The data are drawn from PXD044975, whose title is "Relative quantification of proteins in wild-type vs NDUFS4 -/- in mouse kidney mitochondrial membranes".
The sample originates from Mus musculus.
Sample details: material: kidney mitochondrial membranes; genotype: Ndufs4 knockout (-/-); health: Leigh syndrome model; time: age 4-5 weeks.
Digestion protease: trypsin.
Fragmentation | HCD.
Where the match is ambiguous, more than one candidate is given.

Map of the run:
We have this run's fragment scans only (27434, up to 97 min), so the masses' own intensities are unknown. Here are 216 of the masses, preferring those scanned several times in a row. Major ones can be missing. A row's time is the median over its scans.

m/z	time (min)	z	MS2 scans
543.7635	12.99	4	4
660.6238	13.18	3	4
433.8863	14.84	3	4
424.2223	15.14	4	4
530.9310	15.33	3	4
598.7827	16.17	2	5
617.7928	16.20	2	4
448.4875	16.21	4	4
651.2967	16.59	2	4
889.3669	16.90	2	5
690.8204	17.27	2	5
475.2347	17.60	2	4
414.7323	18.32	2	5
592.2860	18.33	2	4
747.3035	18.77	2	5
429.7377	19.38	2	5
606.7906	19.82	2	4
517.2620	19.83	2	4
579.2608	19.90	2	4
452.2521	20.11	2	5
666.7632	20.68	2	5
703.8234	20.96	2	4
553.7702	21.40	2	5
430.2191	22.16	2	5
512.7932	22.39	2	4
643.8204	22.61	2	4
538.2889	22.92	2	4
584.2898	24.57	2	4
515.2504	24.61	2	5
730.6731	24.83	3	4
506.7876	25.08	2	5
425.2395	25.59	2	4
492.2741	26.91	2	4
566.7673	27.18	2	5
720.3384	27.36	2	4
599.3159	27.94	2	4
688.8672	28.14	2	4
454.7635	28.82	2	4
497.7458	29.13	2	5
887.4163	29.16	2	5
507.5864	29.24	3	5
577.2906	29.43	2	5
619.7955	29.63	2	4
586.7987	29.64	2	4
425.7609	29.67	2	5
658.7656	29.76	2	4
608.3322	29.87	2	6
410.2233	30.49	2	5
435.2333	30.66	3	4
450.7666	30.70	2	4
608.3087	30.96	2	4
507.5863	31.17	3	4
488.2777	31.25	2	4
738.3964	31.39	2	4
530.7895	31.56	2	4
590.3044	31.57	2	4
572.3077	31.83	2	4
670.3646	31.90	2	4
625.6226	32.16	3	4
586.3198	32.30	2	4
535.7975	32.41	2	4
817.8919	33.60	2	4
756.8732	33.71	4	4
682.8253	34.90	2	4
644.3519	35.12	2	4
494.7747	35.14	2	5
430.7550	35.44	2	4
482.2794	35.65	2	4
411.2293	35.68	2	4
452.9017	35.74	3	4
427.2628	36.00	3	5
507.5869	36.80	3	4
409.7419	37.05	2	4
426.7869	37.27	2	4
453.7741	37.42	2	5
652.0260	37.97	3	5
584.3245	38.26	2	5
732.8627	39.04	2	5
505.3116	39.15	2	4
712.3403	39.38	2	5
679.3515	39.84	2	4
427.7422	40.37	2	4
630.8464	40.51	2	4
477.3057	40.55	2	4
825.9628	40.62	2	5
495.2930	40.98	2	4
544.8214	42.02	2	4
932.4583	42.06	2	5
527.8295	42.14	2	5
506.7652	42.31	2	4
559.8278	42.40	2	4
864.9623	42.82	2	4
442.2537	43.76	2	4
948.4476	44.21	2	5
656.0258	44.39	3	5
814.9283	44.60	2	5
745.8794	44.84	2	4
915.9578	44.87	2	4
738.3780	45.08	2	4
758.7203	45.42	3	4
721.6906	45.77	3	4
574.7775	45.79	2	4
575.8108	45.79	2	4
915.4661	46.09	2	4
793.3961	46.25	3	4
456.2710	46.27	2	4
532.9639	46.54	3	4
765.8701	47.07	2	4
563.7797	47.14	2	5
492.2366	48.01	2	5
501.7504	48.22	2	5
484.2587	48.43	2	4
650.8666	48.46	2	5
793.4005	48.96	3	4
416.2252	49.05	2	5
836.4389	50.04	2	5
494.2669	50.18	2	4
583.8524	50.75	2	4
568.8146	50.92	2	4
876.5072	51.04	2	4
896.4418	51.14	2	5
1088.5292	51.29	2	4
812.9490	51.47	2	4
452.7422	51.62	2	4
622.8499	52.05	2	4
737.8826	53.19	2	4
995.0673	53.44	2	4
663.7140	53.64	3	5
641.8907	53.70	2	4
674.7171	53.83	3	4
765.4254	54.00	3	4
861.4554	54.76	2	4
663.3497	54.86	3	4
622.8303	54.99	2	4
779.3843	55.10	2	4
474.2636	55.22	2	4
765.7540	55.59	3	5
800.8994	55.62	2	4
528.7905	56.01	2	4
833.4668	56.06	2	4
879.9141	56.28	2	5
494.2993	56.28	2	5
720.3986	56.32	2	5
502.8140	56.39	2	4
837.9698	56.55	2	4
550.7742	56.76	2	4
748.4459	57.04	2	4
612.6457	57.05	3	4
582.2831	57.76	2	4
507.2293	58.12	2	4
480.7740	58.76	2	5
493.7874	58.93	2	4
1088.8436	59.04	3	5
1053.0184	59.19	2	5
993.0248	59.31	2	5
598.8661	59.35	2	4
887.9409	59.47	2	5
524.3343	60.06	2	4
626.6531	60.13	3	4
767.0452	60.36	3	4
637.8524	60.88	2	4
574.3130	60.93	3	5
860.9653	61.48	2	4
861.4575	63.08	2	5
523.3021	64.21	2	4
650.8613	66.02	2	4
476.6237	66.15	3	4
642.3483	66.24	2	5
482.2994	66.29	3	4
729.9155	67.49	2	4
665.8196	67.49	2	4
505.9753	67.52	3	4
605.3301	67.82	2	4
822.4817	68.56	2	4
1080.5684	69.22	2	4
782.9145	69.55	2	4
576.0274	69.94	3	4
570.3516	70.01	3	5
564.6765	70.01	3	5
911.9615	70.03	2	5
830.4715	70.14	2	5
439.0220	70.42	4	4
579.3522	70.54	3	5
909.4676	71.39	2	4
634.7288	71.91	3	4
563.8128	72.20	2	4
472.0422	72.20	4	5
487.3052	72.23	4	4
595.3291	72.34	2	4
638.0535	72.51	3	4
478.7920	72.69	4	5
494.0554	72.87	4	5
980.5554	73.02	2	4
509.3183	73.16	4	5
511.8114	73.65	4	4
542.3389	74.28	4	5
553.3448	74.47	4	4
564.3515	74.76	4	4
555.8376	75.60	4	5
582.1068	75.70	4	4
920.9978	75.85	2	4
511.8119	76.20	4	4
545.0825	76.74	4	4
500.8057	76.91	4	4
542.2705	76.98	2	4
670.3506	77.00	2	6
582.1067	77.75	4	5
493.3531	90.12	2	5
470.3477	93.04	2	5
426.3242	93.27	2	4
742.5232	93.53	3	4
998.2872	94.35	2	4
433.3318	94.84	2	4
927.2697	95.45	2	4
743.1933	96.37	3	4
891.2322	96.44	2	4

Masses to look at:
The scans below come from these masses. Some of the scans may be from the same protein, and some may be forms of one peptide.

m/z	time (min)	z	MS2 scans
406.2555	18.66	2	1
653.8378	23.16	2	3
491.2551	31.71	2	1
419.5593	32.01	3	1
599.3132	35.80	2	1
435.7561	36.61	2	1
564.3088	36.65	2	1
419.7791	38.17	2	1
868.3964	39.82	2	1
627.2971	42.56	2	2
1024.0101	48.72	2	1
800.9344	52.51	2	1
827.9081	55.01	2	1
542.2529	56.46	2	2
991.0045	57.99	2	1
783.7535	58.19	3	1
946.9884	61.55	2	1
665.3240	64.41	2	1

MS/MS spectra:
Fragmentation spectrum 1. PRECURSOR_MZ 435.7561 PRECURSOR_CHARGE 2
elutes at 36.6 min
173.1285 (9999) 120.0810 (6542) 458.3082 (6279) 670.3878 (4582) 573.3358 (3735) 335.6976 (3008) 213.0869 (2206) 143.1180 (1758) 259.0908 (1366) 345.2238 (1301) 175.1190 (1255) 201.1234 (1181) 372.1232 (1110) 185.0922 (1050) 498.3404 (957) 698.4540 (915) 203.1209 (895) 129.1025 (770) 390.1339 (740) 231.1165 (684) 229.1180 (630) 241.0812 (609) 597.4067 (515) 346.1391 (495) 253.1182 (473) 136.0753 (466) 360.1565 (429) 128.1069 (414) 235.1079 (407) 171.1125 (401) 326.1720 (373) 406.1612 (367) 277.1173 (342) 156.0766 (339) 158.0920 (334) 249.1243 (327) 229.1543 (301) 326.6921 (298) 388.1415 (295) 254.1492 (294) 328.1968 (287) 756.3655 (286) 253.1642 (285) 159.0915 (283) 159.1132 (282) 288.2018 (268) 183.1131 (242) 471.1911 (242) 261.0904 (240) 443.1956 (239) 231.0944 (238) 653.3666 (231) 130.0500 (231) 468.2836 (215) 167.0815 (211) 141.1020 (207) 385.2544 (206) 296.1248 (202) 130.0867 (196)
Labelled peaks: 175.1190 y(1) | 288.2018 y(2) | 345.2238 y(3) | 458.3082 y(4) | 573.3358 y(5) | 670.3878 y(6) | 335.6976 y(6)++ | 201.1234 b(2) | 158.0920 y(1)-NH3 | 328.1968 y(3)-NH3 | 653.3666 y(6)-NH3 | 326.6921 y(6)-H2O++ | 183.1131 b(2)-H2O | 173.1285 a(2) | 143.1180 internal-LG-CO | 171.1125 internal-LG | 185.0922 internal-PD-CO | 213.0869 internal-PD | 229.1180 internal-DL | 326.1720 internal-LPD
Proposed sequence: SLPDLGLR (confident, 99%)
From: Pyruvate carboxylase, mitochondrial (Pc, Q05920)

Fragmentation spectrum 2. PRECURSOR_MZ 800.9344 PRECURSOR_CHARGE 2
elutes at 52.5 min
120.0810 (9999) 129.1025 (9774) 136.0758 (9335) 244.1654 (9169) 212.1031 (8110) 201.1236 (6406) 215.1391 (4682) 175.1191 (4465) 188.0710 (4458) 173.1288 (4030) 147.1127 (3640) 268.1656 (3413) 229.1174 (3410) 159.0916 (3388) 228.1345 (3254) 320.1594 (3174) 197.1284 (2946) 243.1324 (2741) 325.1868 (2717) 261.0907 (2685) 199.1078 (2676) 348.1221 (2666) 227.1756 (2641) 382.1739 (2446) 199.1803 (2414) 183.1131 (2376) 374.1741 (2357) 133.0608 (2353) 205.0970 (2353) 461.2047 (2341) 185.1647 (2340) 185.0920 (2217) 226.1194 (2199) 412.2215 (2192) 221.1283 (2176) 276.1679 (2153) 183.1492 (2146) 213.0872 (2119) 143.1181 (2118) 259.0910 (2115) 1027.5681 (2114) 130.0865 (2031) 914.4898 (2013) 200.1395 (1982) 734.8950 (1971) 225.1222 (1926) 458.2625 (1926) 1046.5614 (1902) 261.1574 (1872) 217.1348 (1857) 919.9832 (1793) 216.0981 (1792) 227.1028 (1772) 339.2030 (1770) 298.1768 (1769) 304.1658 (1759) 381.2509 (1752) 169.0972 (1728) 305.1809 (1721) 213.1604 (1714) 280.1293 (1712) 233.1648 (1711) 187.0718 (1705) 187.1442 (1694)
Labelled peaks: 147.1127 y(1) | 244.1654 y(2) | 914.4898 y(9) | 1027.5681 y(10) | 201.1236 b(2) | 461.2047 b(4) | 129.1025 y(1)-H2O | 130.0865 y(1)-NH3 | 183.1131 b(2)-H2O | 173.1288 a(2) | 304.1658 a(3)
Proposed sequence: LSMELLQEAGVSVPK (likely, 70%)
From: Succinate--CoA ligase [ADP-forming] subunit beta, mitochondrial (Sucla2, Q9Z2I9), if the peptide is right

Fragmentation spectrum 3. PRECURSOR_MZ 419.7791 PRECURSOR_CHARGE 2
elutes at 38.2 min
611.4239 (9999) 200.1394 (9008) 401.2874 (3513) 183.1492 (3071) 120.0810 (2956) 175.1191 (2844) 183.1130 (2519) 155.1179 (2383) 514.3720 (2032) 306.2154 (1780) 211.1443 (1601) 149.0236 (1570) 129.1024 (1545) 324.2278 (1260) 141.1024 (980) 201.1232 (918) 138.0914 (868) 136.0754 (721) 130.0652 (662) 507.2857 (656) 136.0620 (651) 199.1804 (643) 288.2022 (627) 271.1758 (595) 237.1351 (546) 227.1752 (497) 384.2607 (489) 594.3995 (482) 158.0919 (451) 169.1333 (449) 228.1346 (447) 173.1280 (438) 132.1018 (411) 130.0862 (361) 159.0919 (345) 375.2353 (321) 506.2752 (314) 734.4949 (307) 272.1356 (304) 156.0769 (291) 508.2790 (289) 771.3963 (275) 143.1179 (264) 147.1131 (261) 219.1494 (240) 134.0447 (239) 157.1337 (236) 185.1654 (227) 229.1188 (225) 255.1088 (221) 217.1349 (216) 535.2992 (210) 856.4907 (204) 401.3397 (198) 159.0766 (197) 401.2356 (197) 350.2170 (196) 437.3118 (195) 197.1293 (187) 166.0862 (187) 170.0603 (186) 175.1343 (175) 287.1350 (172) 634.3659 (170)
Labelled peaks: 175.1191 y(1) | 288.2022 y(2) | 401.2874 y(3) | 514.3720 y(4) | 611.4239 y(5) | 306.2154 y(5)++ | 228.1346 b(3) | 158.0919 y(1)-NH3 | 271.1758 y(2)-NH3 | 384.2607 y(3)-NH3 | 594.3995 y(5)-NH3 | 143.1179 a(2) | 200.1394 a(3) | 183.1492 internal-PL-CO | 199.1804 internal-LL-CO | 211.1443 internal-PL | 227.1752 internal-LL | 324.2278 internal-PLL | 437.3118 internal-PLLL
Proposed sequence: LGGPLLLR (confident, 98%)
From: Growth hormone-inducible transmembrane protein (Ghitm, Q91VC9)

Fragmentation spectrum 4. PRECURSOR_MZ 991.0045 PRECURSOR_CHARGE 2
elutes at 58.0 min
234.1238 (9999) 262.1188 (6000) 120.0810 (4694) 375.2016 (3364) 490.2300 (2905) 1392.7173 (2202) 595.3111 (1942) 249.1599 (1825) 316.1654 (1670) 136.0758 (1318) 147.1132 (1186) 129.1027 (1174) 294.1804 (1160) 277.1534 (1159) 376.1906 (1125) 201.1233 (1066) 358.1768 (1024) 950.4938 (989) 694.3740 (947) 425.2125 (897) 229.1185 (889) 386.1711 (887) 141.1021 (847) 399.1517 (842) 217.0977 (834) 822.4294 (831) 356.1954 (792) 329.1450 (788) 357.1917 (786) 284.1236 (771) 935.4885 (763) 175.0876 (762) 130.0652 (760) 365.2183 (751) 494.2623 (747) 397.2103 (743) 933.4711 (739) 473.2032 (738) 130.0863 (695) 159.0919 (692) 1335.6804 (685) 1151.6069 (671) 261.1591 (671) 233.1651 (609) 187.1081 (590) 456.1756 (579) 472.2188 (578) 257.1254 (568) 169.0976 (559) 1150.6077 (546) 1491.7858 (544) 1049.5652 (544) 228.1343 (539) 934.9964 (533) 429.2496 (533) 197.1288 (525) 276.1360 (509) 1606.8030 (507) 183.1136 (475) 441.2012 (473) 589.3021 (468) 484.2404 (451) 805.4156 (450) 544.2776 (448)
Labelled peaks: 147.1132 y(1) | 294.1804 y(2) | 365.2183 y(3) | 494.2623 y(4) | 595.3111 y(5) | 694.3740 y(6) | 822.4294 y(7) | 950.4938 y(8) | 1049.5652 y(9) | 1150.6077 y(10) | 1335.6804 y(13) | 1392.7173 y(14) | 1491.7858 y(15) | 1606.8030 y(16) | 262.1188 b(2) | 375.2016 b(3) | 490.2300 b(4) | 589.3021 b(5) | 129.1027 y(1)-H2O | 130.0863 y(1)-NH3 | 277.1534 y(2)-NH3 | 805.4156 y(7)-NH3 | 933.4711 y(8)-NH3 | 357.1917 b(3)-H2O | 358.1768 b(3)-NH3 | 472.2188 b(4)-H2O | 473.2032 b(4)-NH3 | 234.1238 a(2) | 183.1136 internal-TV-H2O | 201.1233 internal-TV | 228.1343 internal-VQ | 229.1185 internal-LD | 233.1651 internal-FL-CO | 257.1254 internal-QQ | 261.1591 internal-FL | 329.1450 internal-DVGG | 356.1954 internal-VQQ | 120.0810 immonium F | 1151.6069 y(10) M+1
Proposed sequence: NFLDVGGGATVQQVTEAFK (confident, 99%)
From: Succinate--CoA ligase [ADP-forming] subunit beta, mitochondrial (Sucla2, Q9Z2I9)

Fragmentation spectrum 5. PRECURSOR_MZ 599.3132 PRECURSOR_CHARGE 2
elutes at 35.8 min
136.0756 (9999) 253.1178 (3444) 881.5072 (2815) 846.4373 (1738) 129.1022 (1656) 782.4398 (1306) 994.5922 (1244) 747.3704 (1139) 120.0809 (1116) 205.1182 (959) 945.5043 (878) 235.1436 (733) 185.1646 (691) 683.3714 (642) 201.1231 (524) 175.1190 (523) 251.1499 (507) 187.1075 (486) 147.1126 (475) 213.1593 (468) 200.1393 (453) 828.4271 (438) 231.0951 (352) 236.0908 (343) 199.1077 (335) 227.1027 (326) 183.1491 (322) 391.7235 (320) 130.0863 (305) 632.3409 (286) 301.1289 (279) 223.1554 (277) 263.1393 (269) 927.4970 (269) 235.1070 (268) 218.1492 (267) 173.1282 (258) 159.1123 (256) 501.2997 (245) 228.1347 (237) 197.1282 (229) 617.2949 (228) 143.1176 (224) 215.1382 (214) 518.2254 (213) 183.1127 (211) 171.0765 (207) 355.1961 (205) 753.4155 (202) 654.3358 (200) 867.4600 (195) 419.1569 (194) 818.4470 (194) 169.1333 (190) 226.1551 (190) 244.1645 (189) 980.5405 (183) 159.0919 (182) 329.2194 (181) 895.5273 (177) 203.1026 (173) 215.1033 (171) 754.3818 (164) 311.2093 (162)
Labelled peaks: 253.1178 y(2) | 329.2194 b(3) | 501.2997 b(5) | 632.3409 b(6) | 747.3704 b(7) | 846.4373 b(8) | 945.5043 b(9) | 235.1070 y(2)-H2O | 311.2093 b(3)-H2O | 828.4271 b(8)-H2O | 927.4970 b(9)-H2O | 818.4470 a(8) | 173.1282 internal-TV-CO | 183.1127 internal-TV-H2O | 187.1075 internal-DV-CO | 201.1231 internal-TV | 215.1033 internal-DV | 235.1436 internal-VY-CO | 263.1393 internal-VY | 419.1569 internal-TAMD | 136.0756 immonium Y
Proposed sequence: KTVTAMDVVYA (confident, 99%)
From: Histone H4 (H4c1, P62806)

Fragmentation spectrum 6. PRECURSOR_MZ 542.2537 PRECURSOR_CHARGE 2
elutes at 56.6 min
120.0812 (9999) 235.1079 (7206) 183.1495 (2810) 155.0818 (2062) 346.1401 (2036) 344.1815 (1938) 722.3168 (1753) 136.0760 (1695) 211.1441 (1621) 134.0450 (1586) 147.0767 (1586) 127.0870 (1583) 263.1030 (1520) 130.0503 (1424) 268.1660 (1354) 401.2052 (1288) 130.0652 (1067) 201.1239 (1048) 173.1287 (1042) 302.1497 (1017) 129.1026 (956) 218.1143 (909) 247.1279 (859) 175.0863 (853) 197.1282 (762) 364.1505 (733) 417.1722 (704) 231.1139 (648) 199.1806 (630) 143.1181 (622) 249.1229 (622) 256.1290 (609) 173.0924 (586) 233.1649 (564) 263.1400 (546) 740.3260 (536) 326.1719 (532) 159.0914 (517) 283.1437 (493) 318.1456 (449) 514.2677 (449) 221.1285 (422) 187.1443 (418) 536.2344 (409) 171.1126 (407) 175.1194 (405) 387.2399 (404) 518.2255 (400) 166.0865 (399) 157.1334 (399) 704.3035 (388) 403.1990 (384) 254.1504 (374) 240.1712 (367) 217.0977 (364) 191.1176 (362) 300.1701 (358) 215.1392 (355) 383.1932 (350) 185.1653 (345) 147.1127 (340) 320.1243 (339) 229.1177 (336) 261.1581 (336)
Labelled peaks: 134.0450 y(1) | 247.1279 y(2) | 344.1815 y(3) | 401.2052 y(4) | 263.1030 b(2) | 364.1505 b(3) | 536.2344 b(5) | 740.3260 b(7) | 229.1177 y(2)-H2O | 326.1719 y(3)-H2O | 383.1932 y(4)-H2O | 346.1401 b(3)-H2O | 518.2255 b(5)-H2O | 722.3168 b(7)-H2O | 235.1079 a(2) | 127.0870 internal-GP-CO | 155.0818 internal-GP | 173.0924 internal-TA | 183.1495 internal-PL-CO | 211.1441 internal-PL | 221.1285 internal-FT-CO | 231.1139 internal-FT-H2O | 249.1229 internal-FT | 268.1660 internal-GPL | 302.1497 internal-FGP | 403.1990 internal-TFGP | 120.0812 immonium F
Proposed sequence: DFTATFGPLD (confident, 99%)
From: Pyruvate carboxylase, mitochondrial (Pc, Q05920)

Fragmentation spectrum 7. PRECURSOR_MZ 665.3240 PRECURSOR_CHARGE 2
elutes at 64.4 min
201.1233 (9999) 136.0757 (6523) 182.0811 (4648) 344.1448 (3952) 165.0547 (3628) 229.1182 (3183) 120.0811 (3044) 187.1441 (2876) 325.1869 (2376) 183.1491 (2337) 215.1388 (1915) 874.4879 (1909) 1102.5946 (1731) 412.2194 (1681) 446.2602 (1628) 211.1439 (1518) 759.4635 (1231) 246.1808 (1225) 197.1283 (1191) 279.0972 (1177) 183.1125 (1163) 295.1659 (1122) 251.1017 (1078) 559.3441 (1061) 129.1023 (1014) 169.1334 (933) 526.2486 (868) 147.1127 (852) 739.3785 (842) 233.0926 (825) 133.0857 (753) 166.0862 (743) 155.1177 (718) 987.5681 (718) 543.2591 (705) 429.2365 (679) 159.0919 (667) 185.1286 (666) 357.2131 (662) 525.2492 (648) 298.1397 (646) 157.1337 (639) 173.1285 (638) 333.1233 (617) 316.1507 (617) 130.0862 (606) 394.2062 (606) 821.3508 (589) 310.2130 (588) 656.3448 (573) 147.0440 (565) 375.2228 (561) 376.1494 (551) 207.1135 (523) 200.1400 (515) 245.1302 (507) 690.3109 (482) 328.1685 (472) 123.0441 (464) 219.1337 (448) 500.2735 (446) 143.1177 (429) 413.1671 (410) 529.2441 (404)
Labelled peaks: 182.0811 y(1) | 295.1659 y(2) | 279.0972 b(2) | 376.1494 b(3) | 690.3109 b(6) | 821.3508 b(7) | 251.1017 a(2) | 136.0757 immonium Y
Proposed sequence: YDPINSMLTIY (probable, 85%)
From: Growth hormone-inducible transmembrane protein (Ghitm, Q91VC9)

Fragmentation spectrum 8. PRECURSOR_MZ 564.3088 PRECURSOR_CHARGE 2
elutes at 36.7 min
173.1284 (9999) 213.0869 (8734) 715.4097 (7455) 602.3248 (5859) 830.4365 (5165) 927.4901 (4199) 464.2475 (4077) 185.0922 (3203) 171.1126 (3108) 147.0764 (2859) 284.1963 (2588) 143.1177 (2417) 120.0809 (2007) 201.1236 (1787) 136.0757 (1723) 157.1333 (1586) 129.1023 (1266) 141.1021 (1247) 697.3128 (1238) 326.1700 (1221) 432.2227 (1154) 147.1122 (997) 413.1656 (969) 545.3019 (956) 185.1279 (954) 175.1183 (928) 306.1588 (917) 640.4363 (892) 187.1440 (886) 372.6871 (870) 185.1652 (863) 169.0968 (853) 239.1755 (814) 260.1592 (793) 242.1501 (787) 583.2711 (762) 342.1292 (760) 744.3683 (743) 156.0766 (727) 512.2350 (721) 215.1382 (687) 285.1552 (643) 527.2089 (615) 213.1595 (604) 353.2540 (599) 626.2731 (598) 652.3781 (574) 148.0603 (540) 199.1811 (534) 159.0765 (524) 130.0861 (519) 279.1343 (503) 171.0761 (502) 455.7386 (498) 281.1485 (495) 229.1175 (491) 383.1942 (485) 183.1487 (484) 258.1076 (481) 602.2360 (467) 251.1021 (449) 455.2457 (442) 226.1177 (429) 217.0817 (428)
Compared with scan 1, this peptide measures about 257.11 Da heavier. Recurring here: that scan's b(2). Moved by the same mass: scan 1's y(1) to 432.2227 (y(3) here), y(2) to 545.3019 (y(4) here), y(3) to 602.3248 (y(5) here), y(4) to 715.4097 (y(6) here), y(5) to 830.4365 (y(7) here).
Labelled peaks: 148.0603 y(1) | 432.2227 y(3) | 545.3019 y(4) | 602.3248 y(5) | 715.4097 y(6) | 830.4365 y(7) | 927.4901 y(8) | 464.2475 y(8)++ | 201.1236 b(2) | 258.1076 y(2)-H2O | 455.2457 y(8)-H2O++ | 455.7386 y(8)-NH3++ | 173.1284 a(2) | 143.1177 internal-LG-CO | 171.1126 internal-LG | 185.0922 internal-PD-CO | 213.0869 internal-PD | 229.1175 internal-DL | 284.1963 internal-LGL | 326.1700 internal-LPD | 383.1942 internal-PDLG | 652.3781 internal-PDLGLR
Proposed sequence: SLPDLGLRQE (confident, 99%)
From: Pyruvate carboxylase, mitochondrial (Pc, Q05920)

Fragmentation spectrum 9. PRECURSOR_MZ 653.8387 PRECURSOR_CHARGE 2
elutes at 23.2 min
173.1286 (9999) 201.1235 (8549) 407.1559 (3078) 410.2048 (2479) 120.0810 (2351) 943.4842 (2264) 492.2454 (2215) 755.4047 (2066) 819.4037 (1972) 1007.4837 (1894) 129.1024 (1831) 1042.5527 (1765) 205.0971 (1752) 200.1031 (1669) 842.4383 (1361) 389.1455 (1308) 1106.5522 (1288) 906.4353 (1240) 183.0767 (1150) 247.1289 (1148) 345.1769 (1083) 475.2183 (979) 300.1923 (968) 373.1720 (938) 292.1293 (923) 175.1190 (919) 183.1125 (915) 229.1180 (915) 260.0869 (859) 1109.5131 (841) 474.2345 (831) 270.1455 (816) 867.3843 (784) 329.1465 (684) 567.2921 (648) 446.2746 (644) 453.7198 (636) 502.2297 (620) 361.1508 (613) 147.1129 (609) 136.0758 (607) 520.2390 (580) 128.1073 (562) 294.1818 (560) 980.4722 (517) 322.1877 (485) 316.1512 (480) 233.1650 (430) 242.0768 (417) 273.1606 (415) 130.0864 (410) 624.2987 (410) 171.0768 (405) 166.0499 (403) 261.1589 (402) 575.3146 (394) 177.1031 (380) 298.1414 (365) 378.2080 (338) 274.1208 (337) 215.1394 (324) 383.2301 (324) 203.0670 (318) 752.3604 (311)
Labelled peaks: 175.1190 y(1) | 446.2746 y(4) | 575.3146 y(5) | 819.4037 y(7) | 410.2048 y(7)++ | 906.4353 y(8) | 453.7198 y(8)++ | 1007.4837 y(9) | 1106.5522 y(10) | 201.1235 b(2) | 300.1923 b(3) | 755.4047 y(7)-CH4SO | 378.2080 y(7)-CH4SO++ | 842.4383 y(8)-CH4SO | 943.4842 y(9)-CH4SO | 1042.5527 y(10)-CH4SO | 183.1125 b(2)-H2O | 383.2301 b(4)-H2O | 173.1286 a(2) | 215.1394 internal-TI
Proposed sequence: TVVTSPM[+15.9949]EGTIR (confident, 99%)
From: Pyruvate carboxylase, mitochondrial (Pc, Q05920)

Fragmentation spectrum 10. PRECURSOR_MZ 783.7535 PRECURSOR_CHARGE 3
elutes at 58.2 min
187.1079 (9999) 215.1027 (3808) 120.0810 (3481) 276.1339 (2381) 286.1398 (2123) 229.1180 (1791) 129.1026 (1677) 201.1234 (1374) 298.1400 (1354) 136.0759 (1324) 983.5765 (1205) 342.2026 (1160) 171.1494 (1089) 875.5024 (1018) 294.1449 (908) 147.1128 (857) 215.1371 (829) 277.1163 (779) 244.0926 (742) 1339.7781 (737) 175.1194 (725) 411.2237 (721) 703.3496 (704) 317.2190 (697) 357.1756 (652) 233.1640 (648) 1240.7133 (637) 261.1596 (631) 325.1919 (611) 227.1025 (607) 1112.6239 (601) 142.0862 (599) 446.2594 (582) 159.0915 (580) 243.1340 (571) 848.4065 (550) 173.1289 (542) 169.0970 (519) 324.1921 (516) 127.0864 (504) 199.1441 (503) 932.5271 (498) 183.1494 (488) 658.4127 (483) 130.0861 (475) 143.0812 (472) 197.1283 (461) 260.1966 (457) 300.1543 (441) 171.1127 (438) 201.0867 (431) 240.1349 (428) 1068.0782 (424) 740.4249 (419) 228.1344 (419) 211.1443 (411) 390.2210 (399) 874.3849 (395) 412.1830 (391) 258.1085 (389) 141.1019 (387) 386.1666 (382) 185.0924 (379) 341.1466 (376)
Labelled peaks: 147.1128 y(1) | 260.1966 y(2) | 317.2190 y(3) | 446.2594 y(4) | 658.4127 y(6) | 983.5765 y(9) | 1112.6239 y(10) | 1240.7133 y(11) | 1339.7781 y(12) | 875.5024 y(16)++ | 932.5271 y(17)++ | 1068.0782 y(20)++ | 215.1027 b(2) | 286.1398 b(3) | 357.1756 b(4) | 129.1026 y(1)-H2O | 130.0861 y(1)-NH3 | 187.1079 a(2) | 143.0812 internal-AA | 171.1127 internal-VA | 183.1494 internal-PI-CO | 201.0867 internal-AE | 201.1234 internal-ID-CO | 211.1443 internal-PI | 227.1025 internal-PE | 229.1180 internal-ID | 244.0926 internal-EN | 298.1400 internal-PEA | 300.1543 internal-EGI | 341.1466 internal-ENP | 342.2026 internal-IDI | 386.1666 internal-AAEN | 411.2237 internal-PEAI | 412.1830 internal-AENP
Proposed sequence: DVAAENPEAIVKEPIDIVEGIK (confident, 99%)
From: Succinate--CoA ligase [ADP-forming] subunit beta, mitochondrial (Sucla2, Q9Z2I9)

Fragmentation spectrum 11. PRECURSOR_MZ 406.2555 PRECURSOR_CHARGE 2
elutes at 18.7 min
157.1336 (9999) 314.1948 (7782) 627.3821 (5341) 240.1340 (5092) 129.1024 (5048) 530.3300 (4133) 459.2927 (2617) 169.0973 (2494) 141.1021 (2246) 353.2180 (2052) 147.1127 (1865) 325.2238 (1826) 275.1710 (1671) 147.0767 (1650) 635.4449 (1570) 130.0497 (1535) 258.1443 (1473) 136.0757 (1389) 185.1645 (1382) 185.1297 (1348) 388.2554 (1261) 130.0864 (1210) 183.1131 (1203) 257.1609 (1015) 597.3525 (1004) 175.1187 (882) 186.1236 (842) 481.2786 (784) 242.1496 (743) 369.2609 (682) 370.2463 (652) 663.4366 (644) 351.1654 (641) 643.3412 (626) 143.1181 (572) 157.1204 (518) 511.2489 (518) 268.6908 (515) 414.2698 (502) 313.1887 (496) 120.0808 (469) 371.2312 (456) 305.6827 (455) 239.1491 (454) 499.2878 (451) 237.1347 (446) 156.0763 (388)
Labelled peaks: 147.1127 y(1) | 275.1710 y(2) | 388.2554 y(3) | 459.2927 y(4) | 530.3300 y(5) | 627.3821 y(6) | 314.1948 y(6)++ | 185.1297 b(2) | 353.2180 b(4) | 129.1024 y(1)-H2O | 130.0864 y(1)-NH3 | 257.1609 y(2)-H2O | 258.1443 y(2)-NH3 | 370.2463 y(3)-H2O | 371.2312 y(3)-NH3 | 305.6827 y(6)-NH3++ | 157.1336 a(2) | 325.2238 a(4) | 141.1021 internal-PA-CO | 169.0973 internal-PA | 240.1340 internal-PAA | 242.1496 internal-LQ | 313.1887 internal-ALQ | 481.2786 internal-PAALQ
Proposed sequence: AIPAALQK (confident, 99%)
From: 3-ketoacyl-CoA thiolase A, peroxisomal (Acaa1a, Q921H8) (or a close relative)

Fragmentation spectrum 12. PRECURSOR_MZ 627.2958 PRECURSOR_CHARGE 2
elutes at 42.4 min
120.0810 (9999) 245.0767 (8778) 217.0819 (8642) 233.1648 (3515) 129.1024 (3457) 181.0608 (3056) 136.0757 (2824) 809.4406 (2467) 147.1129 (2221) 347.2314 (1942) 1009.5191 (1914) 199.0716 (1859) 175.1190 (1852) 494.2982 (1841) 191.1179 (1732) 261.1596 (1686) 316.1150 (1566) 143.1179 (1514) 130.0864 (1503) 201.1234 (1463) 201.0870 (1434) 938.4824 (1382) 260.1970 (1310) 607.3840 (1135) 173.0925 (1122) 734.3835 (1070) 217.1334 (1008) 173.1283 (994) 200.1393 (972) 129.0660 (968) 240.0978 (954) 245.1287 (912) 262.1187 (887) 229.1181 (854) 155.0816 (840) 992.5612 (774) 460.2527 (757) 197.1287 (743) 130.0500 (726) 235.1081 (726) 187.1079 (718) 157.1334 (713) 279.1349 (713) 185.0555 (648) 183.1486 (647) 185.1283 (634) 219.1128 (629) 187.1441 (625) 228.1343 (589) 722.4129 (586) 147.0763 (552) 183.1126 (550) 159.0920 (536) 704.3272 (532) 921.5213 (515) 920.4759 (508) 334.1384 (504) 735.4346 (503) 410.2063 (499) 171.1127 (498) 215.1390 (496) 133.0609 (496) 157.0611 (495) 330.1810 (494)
Labelled peaks: 147.1129 y(1) | 260.1970 y(2) | 347.2314 y(3) | 494.2982 y(4) | 607.3840 y(5) | 722.4129 y(6) | 809.4406 y(7) | 938.4824 y(8) | 1009.5191 y(9) | 245.0767 b(2) | 316.1150 b(3) | 129.1024 y(1)-H2O | 130.0864 y(1)-NH3 | 920.4759 y(8)-H2O | 217.0819 a(2) | 173.0925 internal-EA-CO | 173.1283 internal-SI-CO | 183.1126 internal-SI-H2O | 201.0870 internal-EA | 201.1234 internal-SI | 229.1181 internal-DI | 233.1648 internal-IF-CO | 235.1081 internal-FS | 261.1596 internal-IF | 120.0810 immonium F
Proposed sequence: DEAESDIFSIK (confident, 99%)
From: Complement component 1 Q subcomponent-binding protein, mitochondrial (C1qbp, Q8R5L1)

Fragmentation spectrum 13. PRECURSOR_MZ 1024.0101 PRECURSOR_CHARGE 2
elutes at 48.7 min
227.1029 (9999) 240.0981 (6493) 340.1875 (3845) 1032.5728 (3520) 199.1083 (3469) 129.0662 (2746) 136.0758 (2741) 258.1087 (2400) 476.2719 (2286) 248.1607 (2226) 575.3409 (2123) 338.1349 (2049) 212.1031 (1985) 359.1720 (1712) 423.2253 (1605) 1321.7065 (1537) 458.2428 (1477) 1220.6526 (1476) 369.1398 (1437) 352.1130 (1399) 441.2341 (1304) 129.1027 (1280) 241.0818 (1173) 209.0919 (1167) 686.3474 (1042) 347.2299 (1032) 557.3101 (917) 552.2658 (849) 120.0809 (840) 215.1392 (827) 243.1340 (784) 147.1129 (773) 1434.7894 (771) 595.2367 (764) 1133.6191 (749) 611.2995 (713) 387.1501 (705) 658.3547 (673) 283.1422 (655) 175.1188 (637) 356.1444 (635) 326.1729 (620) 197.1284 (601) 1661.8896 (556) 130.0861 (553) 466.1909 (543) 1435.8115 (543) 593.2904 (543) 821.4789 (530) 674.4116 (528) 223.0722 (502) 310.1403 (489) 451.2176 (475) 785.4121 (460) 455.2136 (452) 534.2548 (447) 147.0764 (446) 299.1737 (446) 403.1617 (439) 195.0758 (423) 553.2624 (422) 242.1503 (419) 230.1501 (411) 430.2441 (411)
Labelled peaks: 147.1129 y(1) | 248.1607 y(2) | 347.2299 y(3) | 476.2719 y(4) | 575.3409 y(5) | 674.4116 y(6) | 821.4789 y(7) | 1032.5728 y(9) | 1133.6191 y(10) | 1220.6526 y(11) | 1321.7065 y(12) | 1434.7894 y(13) | 258.1087 b(2) | 387.1501 b(3) | 129.1027 y(1)-H2O | 130.0861 y(1)-NH3 | 230.1501 y(2)-H2O | 240.0981 b(2)-H2O | 241.0818 b(2)-NH3 | 369.1398 b(3)-H2O | 466.1909 b(4)-H2O | 595.2367 b(5)-H2O | 338.1349 internal-EPE-H2O | 340.1875 internal-PEL | 356.1444 internal-EPE | 359.1720 internal-PNF | 441.2341 internal-PELT | 458.2428 internal-PNFV | 557.3101 internal-PNFVV | 686.3474 internal-PNFVVE | 120.0809 immonium F
Proposed sequence: EQEPELTSTPNFVVEVTK (probable, 90%)
From: Complement component 1 Q subcomponent-binding protein, mitochondrial (C1qbp, Q8R5L1)

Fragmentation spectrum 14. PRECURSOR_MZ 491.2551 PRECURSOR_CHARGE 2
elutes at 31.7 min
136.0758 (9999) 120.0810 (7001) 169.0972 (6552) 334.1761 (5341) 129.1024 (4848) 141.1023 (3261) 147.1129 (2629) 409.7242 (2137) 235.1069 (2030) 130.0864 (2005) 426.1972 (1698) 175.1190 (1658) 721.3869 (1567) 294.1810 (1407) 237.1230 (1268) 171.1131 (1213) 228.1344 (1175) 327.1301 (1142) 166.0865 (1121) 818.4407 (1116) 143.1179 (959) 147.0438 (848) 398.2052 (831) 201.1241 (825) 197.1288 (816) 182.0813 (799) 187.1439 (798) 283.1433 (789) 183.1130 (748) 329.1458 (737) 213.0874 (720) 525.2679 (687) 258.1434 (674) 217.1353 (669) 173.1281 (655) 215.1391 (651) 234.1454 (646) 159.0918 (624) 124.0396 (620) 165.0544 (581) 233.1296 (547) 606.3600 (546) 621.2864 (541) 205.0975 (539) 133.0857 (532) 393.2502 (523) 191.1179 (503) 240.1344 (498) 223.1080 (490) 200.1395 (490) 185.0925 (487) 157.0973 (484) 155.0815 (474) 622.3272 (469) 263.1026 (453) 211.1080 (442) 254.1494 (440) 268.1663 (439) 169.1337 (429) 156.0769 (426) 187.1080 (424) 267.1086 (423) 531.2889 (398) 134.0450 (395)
Labelled peaks: 147.1129 y(1) | 294.1810 y(2) | 393.2502 y(3) | 606.3600 y(5) | 721.3869 y(6) | 818.4407 y(7) | 409.7242 y(7)++ | 129.1024 y(1)-H2O | 130.0864 y(1)-NH3 | 233.1296 a(2) | 327.1301 internal-PDN | 329.1458 internal-DNV | 426.1972 internal-PDNV | 525.2679 internal-PDNVV | 120.0810 immonium F | 136.0758 immonium Y
Proposed sequence: YPDNVVFK (confident, 99%)
From: Pyruvate carboxylase, mitochondrial (Pc, Q05920)

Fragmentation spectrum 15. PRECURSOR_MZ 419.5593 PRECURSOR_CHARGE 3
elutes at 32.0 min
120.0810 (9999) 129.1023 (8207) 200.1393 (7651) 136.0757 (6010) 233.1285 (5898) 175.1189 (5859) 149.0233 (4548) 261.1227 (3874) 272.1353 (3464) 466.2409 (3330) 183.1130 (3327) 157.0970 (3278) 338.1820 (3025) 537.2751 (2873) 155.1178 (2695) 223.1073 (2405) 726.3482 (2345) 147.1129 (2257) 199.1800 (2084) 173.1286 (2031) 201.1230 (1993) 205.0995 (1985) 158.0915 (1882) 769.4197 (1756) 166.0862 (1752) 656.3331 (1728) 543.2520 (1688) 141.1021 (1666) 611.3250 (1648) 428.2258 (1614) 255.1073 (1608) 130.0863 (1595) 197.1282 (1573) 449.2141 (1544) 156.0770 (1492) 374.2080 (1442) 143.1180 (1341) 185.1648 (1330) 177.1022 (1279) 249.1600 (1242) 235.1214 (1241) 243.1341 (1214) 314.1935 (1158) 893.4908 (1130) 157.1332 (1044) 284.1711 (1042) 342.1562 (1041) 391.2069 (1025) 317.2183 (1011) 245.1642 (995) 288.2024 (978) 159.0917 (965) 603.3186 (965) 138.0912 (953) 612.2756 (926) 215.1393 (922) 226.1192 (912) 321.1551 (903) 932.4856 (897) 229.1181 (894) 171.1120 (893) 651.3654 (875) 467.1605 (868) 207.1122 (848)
Labelled peaks: 147.1129 y(1) | 284.1711 y(2) | 428.2258 y(4) | 543.2520 y(5) | 656.3331 y(6) | 769.4197 y(7) | 932.4856 y(8) | 129.1023 y(1)-H2O | 130.0863 y(1)-NH3 | 177.1022 y(3)-H2O++ | 200.1393 a(2) | 136.0757 immonium Y
Proposed sequence: NLPYLIDGSHK (confident, 98%)
From: Glutathione S-transferase Mu 1 (Gstm1, P10649) (or a close relative)

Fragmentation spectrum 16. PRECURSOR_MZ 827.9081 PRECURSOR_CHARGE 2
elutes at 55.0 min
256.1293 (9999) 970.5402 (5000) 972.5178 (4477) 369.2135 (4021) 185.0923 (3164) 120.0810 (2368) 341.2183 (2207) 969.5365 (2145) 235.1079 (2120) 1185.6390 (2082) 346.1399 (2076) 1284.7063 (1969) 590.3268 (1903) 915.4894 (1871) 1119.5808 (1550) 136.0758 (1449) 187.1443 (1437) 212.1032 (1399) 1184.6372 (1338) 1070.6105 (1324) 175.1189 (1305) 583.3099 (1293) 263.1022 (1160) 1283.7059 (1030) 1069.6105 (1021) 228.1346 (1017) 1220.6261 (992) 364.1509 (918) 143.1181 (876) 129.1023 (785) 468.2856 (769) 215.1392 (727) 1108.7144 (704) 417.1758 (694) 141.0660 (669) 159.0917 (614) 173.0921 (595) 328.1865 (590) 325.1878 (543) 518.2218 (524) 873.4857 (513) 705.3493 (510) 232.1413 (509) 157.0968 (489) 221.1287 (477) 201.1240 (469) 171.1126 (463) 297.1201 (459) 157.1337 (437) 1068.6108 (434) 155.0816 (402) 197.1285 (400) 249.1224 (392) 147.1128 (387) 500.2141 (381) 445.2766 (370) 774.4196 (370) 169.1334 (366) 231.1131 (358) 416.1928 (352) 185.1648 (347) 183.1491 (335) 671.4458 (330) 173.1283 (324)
Compared with scan 6, the neutral mass is about 571.31 Da heavier. The peaks in common include that scan's b(2) and b(3). Shifted by that mass: scan 6's y(1) to 705.3493 (y(6) here), y(3) to 915.4894 (y(8) here), y(4) to 972.5178 (y(9) here).
Labelled peaks: 175.1189 y(1) | 590.3268 y(5) | 705.3493 y(6) | 915.4894 y(8) | 972.5178 y(9) | 1119.5808 y(10) | 1220.6261 y(11) | 263.1022 b(2) | 364.1509 b(3) | 346.1399 b(3)-H2O | 417.1758 b(4)-H2O | 518.2218 b(5)-H2O | 235.1079 a(2) | 120.0810 immonium F
Proposed sequence: DFTATFGPLDSLNTR (confident, 99%)
From: Pyruvate carboxylase, mitochondrial (Pc, Q05920)

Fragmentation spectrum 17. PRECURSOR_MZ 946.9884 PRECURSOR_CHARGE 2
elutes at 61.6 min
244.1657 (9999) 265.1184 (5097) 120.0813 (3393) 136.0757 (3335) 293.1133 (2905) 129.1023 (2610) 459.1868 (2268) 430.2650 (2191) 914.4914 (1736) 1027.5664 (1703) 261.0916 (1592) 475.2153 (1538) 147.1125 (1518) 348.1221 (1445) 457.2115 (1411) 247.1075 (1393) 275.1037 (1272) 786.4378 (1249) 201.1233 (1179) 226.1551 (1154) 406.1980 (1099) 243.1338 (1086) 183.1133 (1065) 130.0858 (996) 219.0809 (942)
Labelled peaks: 147.1125 y(1) | 244.1657 y(2) | 430.2650 y(4) | 786.4378 y(8) | 914.4914 y(9) | 1027.5664 y(10) | 293.1133 b(2) | 406.1980 b(3) | 129.1023 y(1)-H2O | 130.0858 y(1)-NH3 | 226.1551 y(2)-H2O | 275.1037 b(2)-H2O | 475.2153 b(4)-H2O | 265.1184 a(2) | 183.1133 internal-LS-H2O | 201.1233 internal-LS | 219.0809 internal-SM | 243.1338 internal-EL | 261.0916 internal-ME | 348.1221 internal-SME | 136.0757 immonium Y
Proposed sequence: EYLSMELLQEAGVSVPK (confident, 99%)
From: Succinate--CoA ligase [ADP-forming] subunit beta, mitochondrial (Sucla2, Q9Z2I9)

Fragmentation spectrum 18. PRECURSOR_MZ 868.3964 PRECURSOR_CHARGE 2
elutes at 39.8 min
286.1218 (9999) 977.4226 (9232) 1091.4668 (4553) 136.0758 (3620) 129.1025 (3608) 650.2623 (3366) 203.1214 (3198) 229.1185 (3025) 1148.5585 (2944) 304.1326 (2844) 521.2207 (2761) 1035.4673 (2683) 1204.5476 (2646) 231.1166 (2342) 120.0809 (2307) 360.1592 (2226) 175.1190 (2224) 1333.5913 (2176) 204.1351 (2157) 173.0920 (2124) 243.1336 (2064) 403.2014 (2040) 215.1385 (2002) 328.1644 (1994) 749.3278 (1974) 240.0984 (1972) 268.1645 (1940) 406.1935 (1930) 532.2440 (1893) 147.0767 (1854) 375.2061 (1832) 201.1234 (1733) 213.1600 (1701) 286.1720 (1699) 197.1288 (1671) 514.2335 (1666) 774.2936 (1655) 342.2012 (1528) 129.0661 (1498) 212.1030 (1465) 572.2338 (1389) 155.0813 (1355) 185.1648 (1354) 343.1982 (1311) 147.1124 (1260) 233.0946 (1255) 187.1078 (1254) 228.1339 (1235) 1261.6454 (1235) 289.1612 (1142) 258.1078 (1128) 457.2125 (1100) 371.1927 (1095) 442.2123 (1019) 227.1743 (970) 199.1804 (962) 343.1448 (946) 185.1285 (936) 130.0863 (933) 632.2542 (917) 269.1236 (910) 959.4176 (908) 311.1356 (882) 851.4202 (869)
Labelled peaks: 147.1124 y(1) | 204.1351 y(2) | 406.1935 y(4) | 521.2207 y(5) | 650.2623 y(6) | 749.3278 y(7) | 977.4226 y(9) | 1091.4668 y(10) | 1204.5476 y(11) | 1333.5913 y(12) | 173.0920 b(2) | 304.1326 b(3) | 403.2014 b(4) | 532.2440 b(5) | 129.1025 y(1)-H2O | 130.0863 y(1)-NH3 | 187.1078 y(2)-NH3 | 632.2542 y(6)-H2O | 959.4176 y(9)-H2O | 155.0813 b(2)-H2O | 286.1218 b(3)-H2O | 514.2335 b(5)-H2O | 375.2061 a(4) | 201.1234 internal-VE-CO | 203.1214 internal-MV-CO | 212.1030 internal-NP | 215.1385 internal-EI-CO | 228.1339 internal-IN | 229.1185 internal-VE | 231.1166 internal-MV | 233.0946 internal-TM | 243.1336 internal-EI | 342.2012 internal-VEI | 343.1448 internal-NPM | 360.1592 internal-MVE | 442.2123 internal-NPMV | 457.2125 internal-PMVE | 572.2338 internal-PMVED
Proposed sequence: ATMVEINPMVEDSDGK (confident, 99%)
From: Succinate--CoA ligase [ADP-forming] subunit beta, mitochondrial (Sucla2, Q9Z2I9)

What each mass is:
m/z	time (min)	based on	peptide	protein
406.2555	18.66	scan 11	AIPAALQK	Acaa1a (or a close relative)
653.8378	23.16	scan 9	TVVTSPM[+15.9949]EGTIR	Pc
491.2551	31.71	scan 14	YPDNVVFK	Pc
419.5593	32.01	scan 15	NLPYLIDGSHK	Gstm1 (or a close relative)
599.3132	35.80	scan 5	KTVTAMDVVYA	H4c1
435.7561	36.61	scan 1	SLPDLGLR	Pc
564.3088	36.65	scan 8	SLPDLGLRQE	Pc
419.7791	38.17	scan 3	LGGPLLLR	Ghitm
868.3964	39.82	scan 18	ATMVEINPMVEDSDGK	Sucla2
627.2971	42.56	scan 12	DEAESDIFSIK	C1qbp
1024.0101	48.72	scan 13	EQEPELTSTPNFVVEVTK	C1qbp
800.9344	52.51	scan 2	LSMELLQEAGVSVPK (uncertain)	Sucla2, if the peptide is right
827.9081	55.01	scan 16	DFTATFGPLDSLNTR	Pc
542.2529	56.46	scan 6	DFTATFGPLD	Pc
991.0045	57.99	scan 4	NFLDVGGGATVQQVTEAFK	Sucla2
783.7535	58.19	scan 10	DVAAENPEAIVKEPIDIVEGIK	Sucla2
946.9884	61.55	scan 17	EYLSMELLQEAGVSVPK	Sucla2
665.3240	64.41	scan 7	YDPINSMLTIY	Ghitm

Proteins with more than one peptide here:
- Scans 1, 6, 8, 9, 14 and 16: 6 peptides of Pyruvate carboxylase, mitochondrial (Pc, Q05920). These scans cover residues 356-365, 654-661, 1022-1036 and 1147-1158 of its 1178 residues.
- Scans 3 and 7: 2 peptides of Growth hormone-inducible transmembrane protein (Ghitm, Q91VC9). These scans cover residues 211-218 and 314-324 of its 346 residues.
- Scans 4, 10, 17 and 18: 4 peptides of Succinate--CoA ligase [ADP-forming] subunit beta, mitochondrial (Sucla2, Q9Z2I9). These scans cover residues 57-73, 194-215, 252-267 and 344-362 of its 463 residues. Scan 2 may belong here too.
- Scans 12 and 13: 2 peptides of Complement component 1 Q subcomponent-binding protein, mitochondrial (C1qbp, Q8R5L1). These scans cover residues 155-172 and 194-204 of its 279 residues.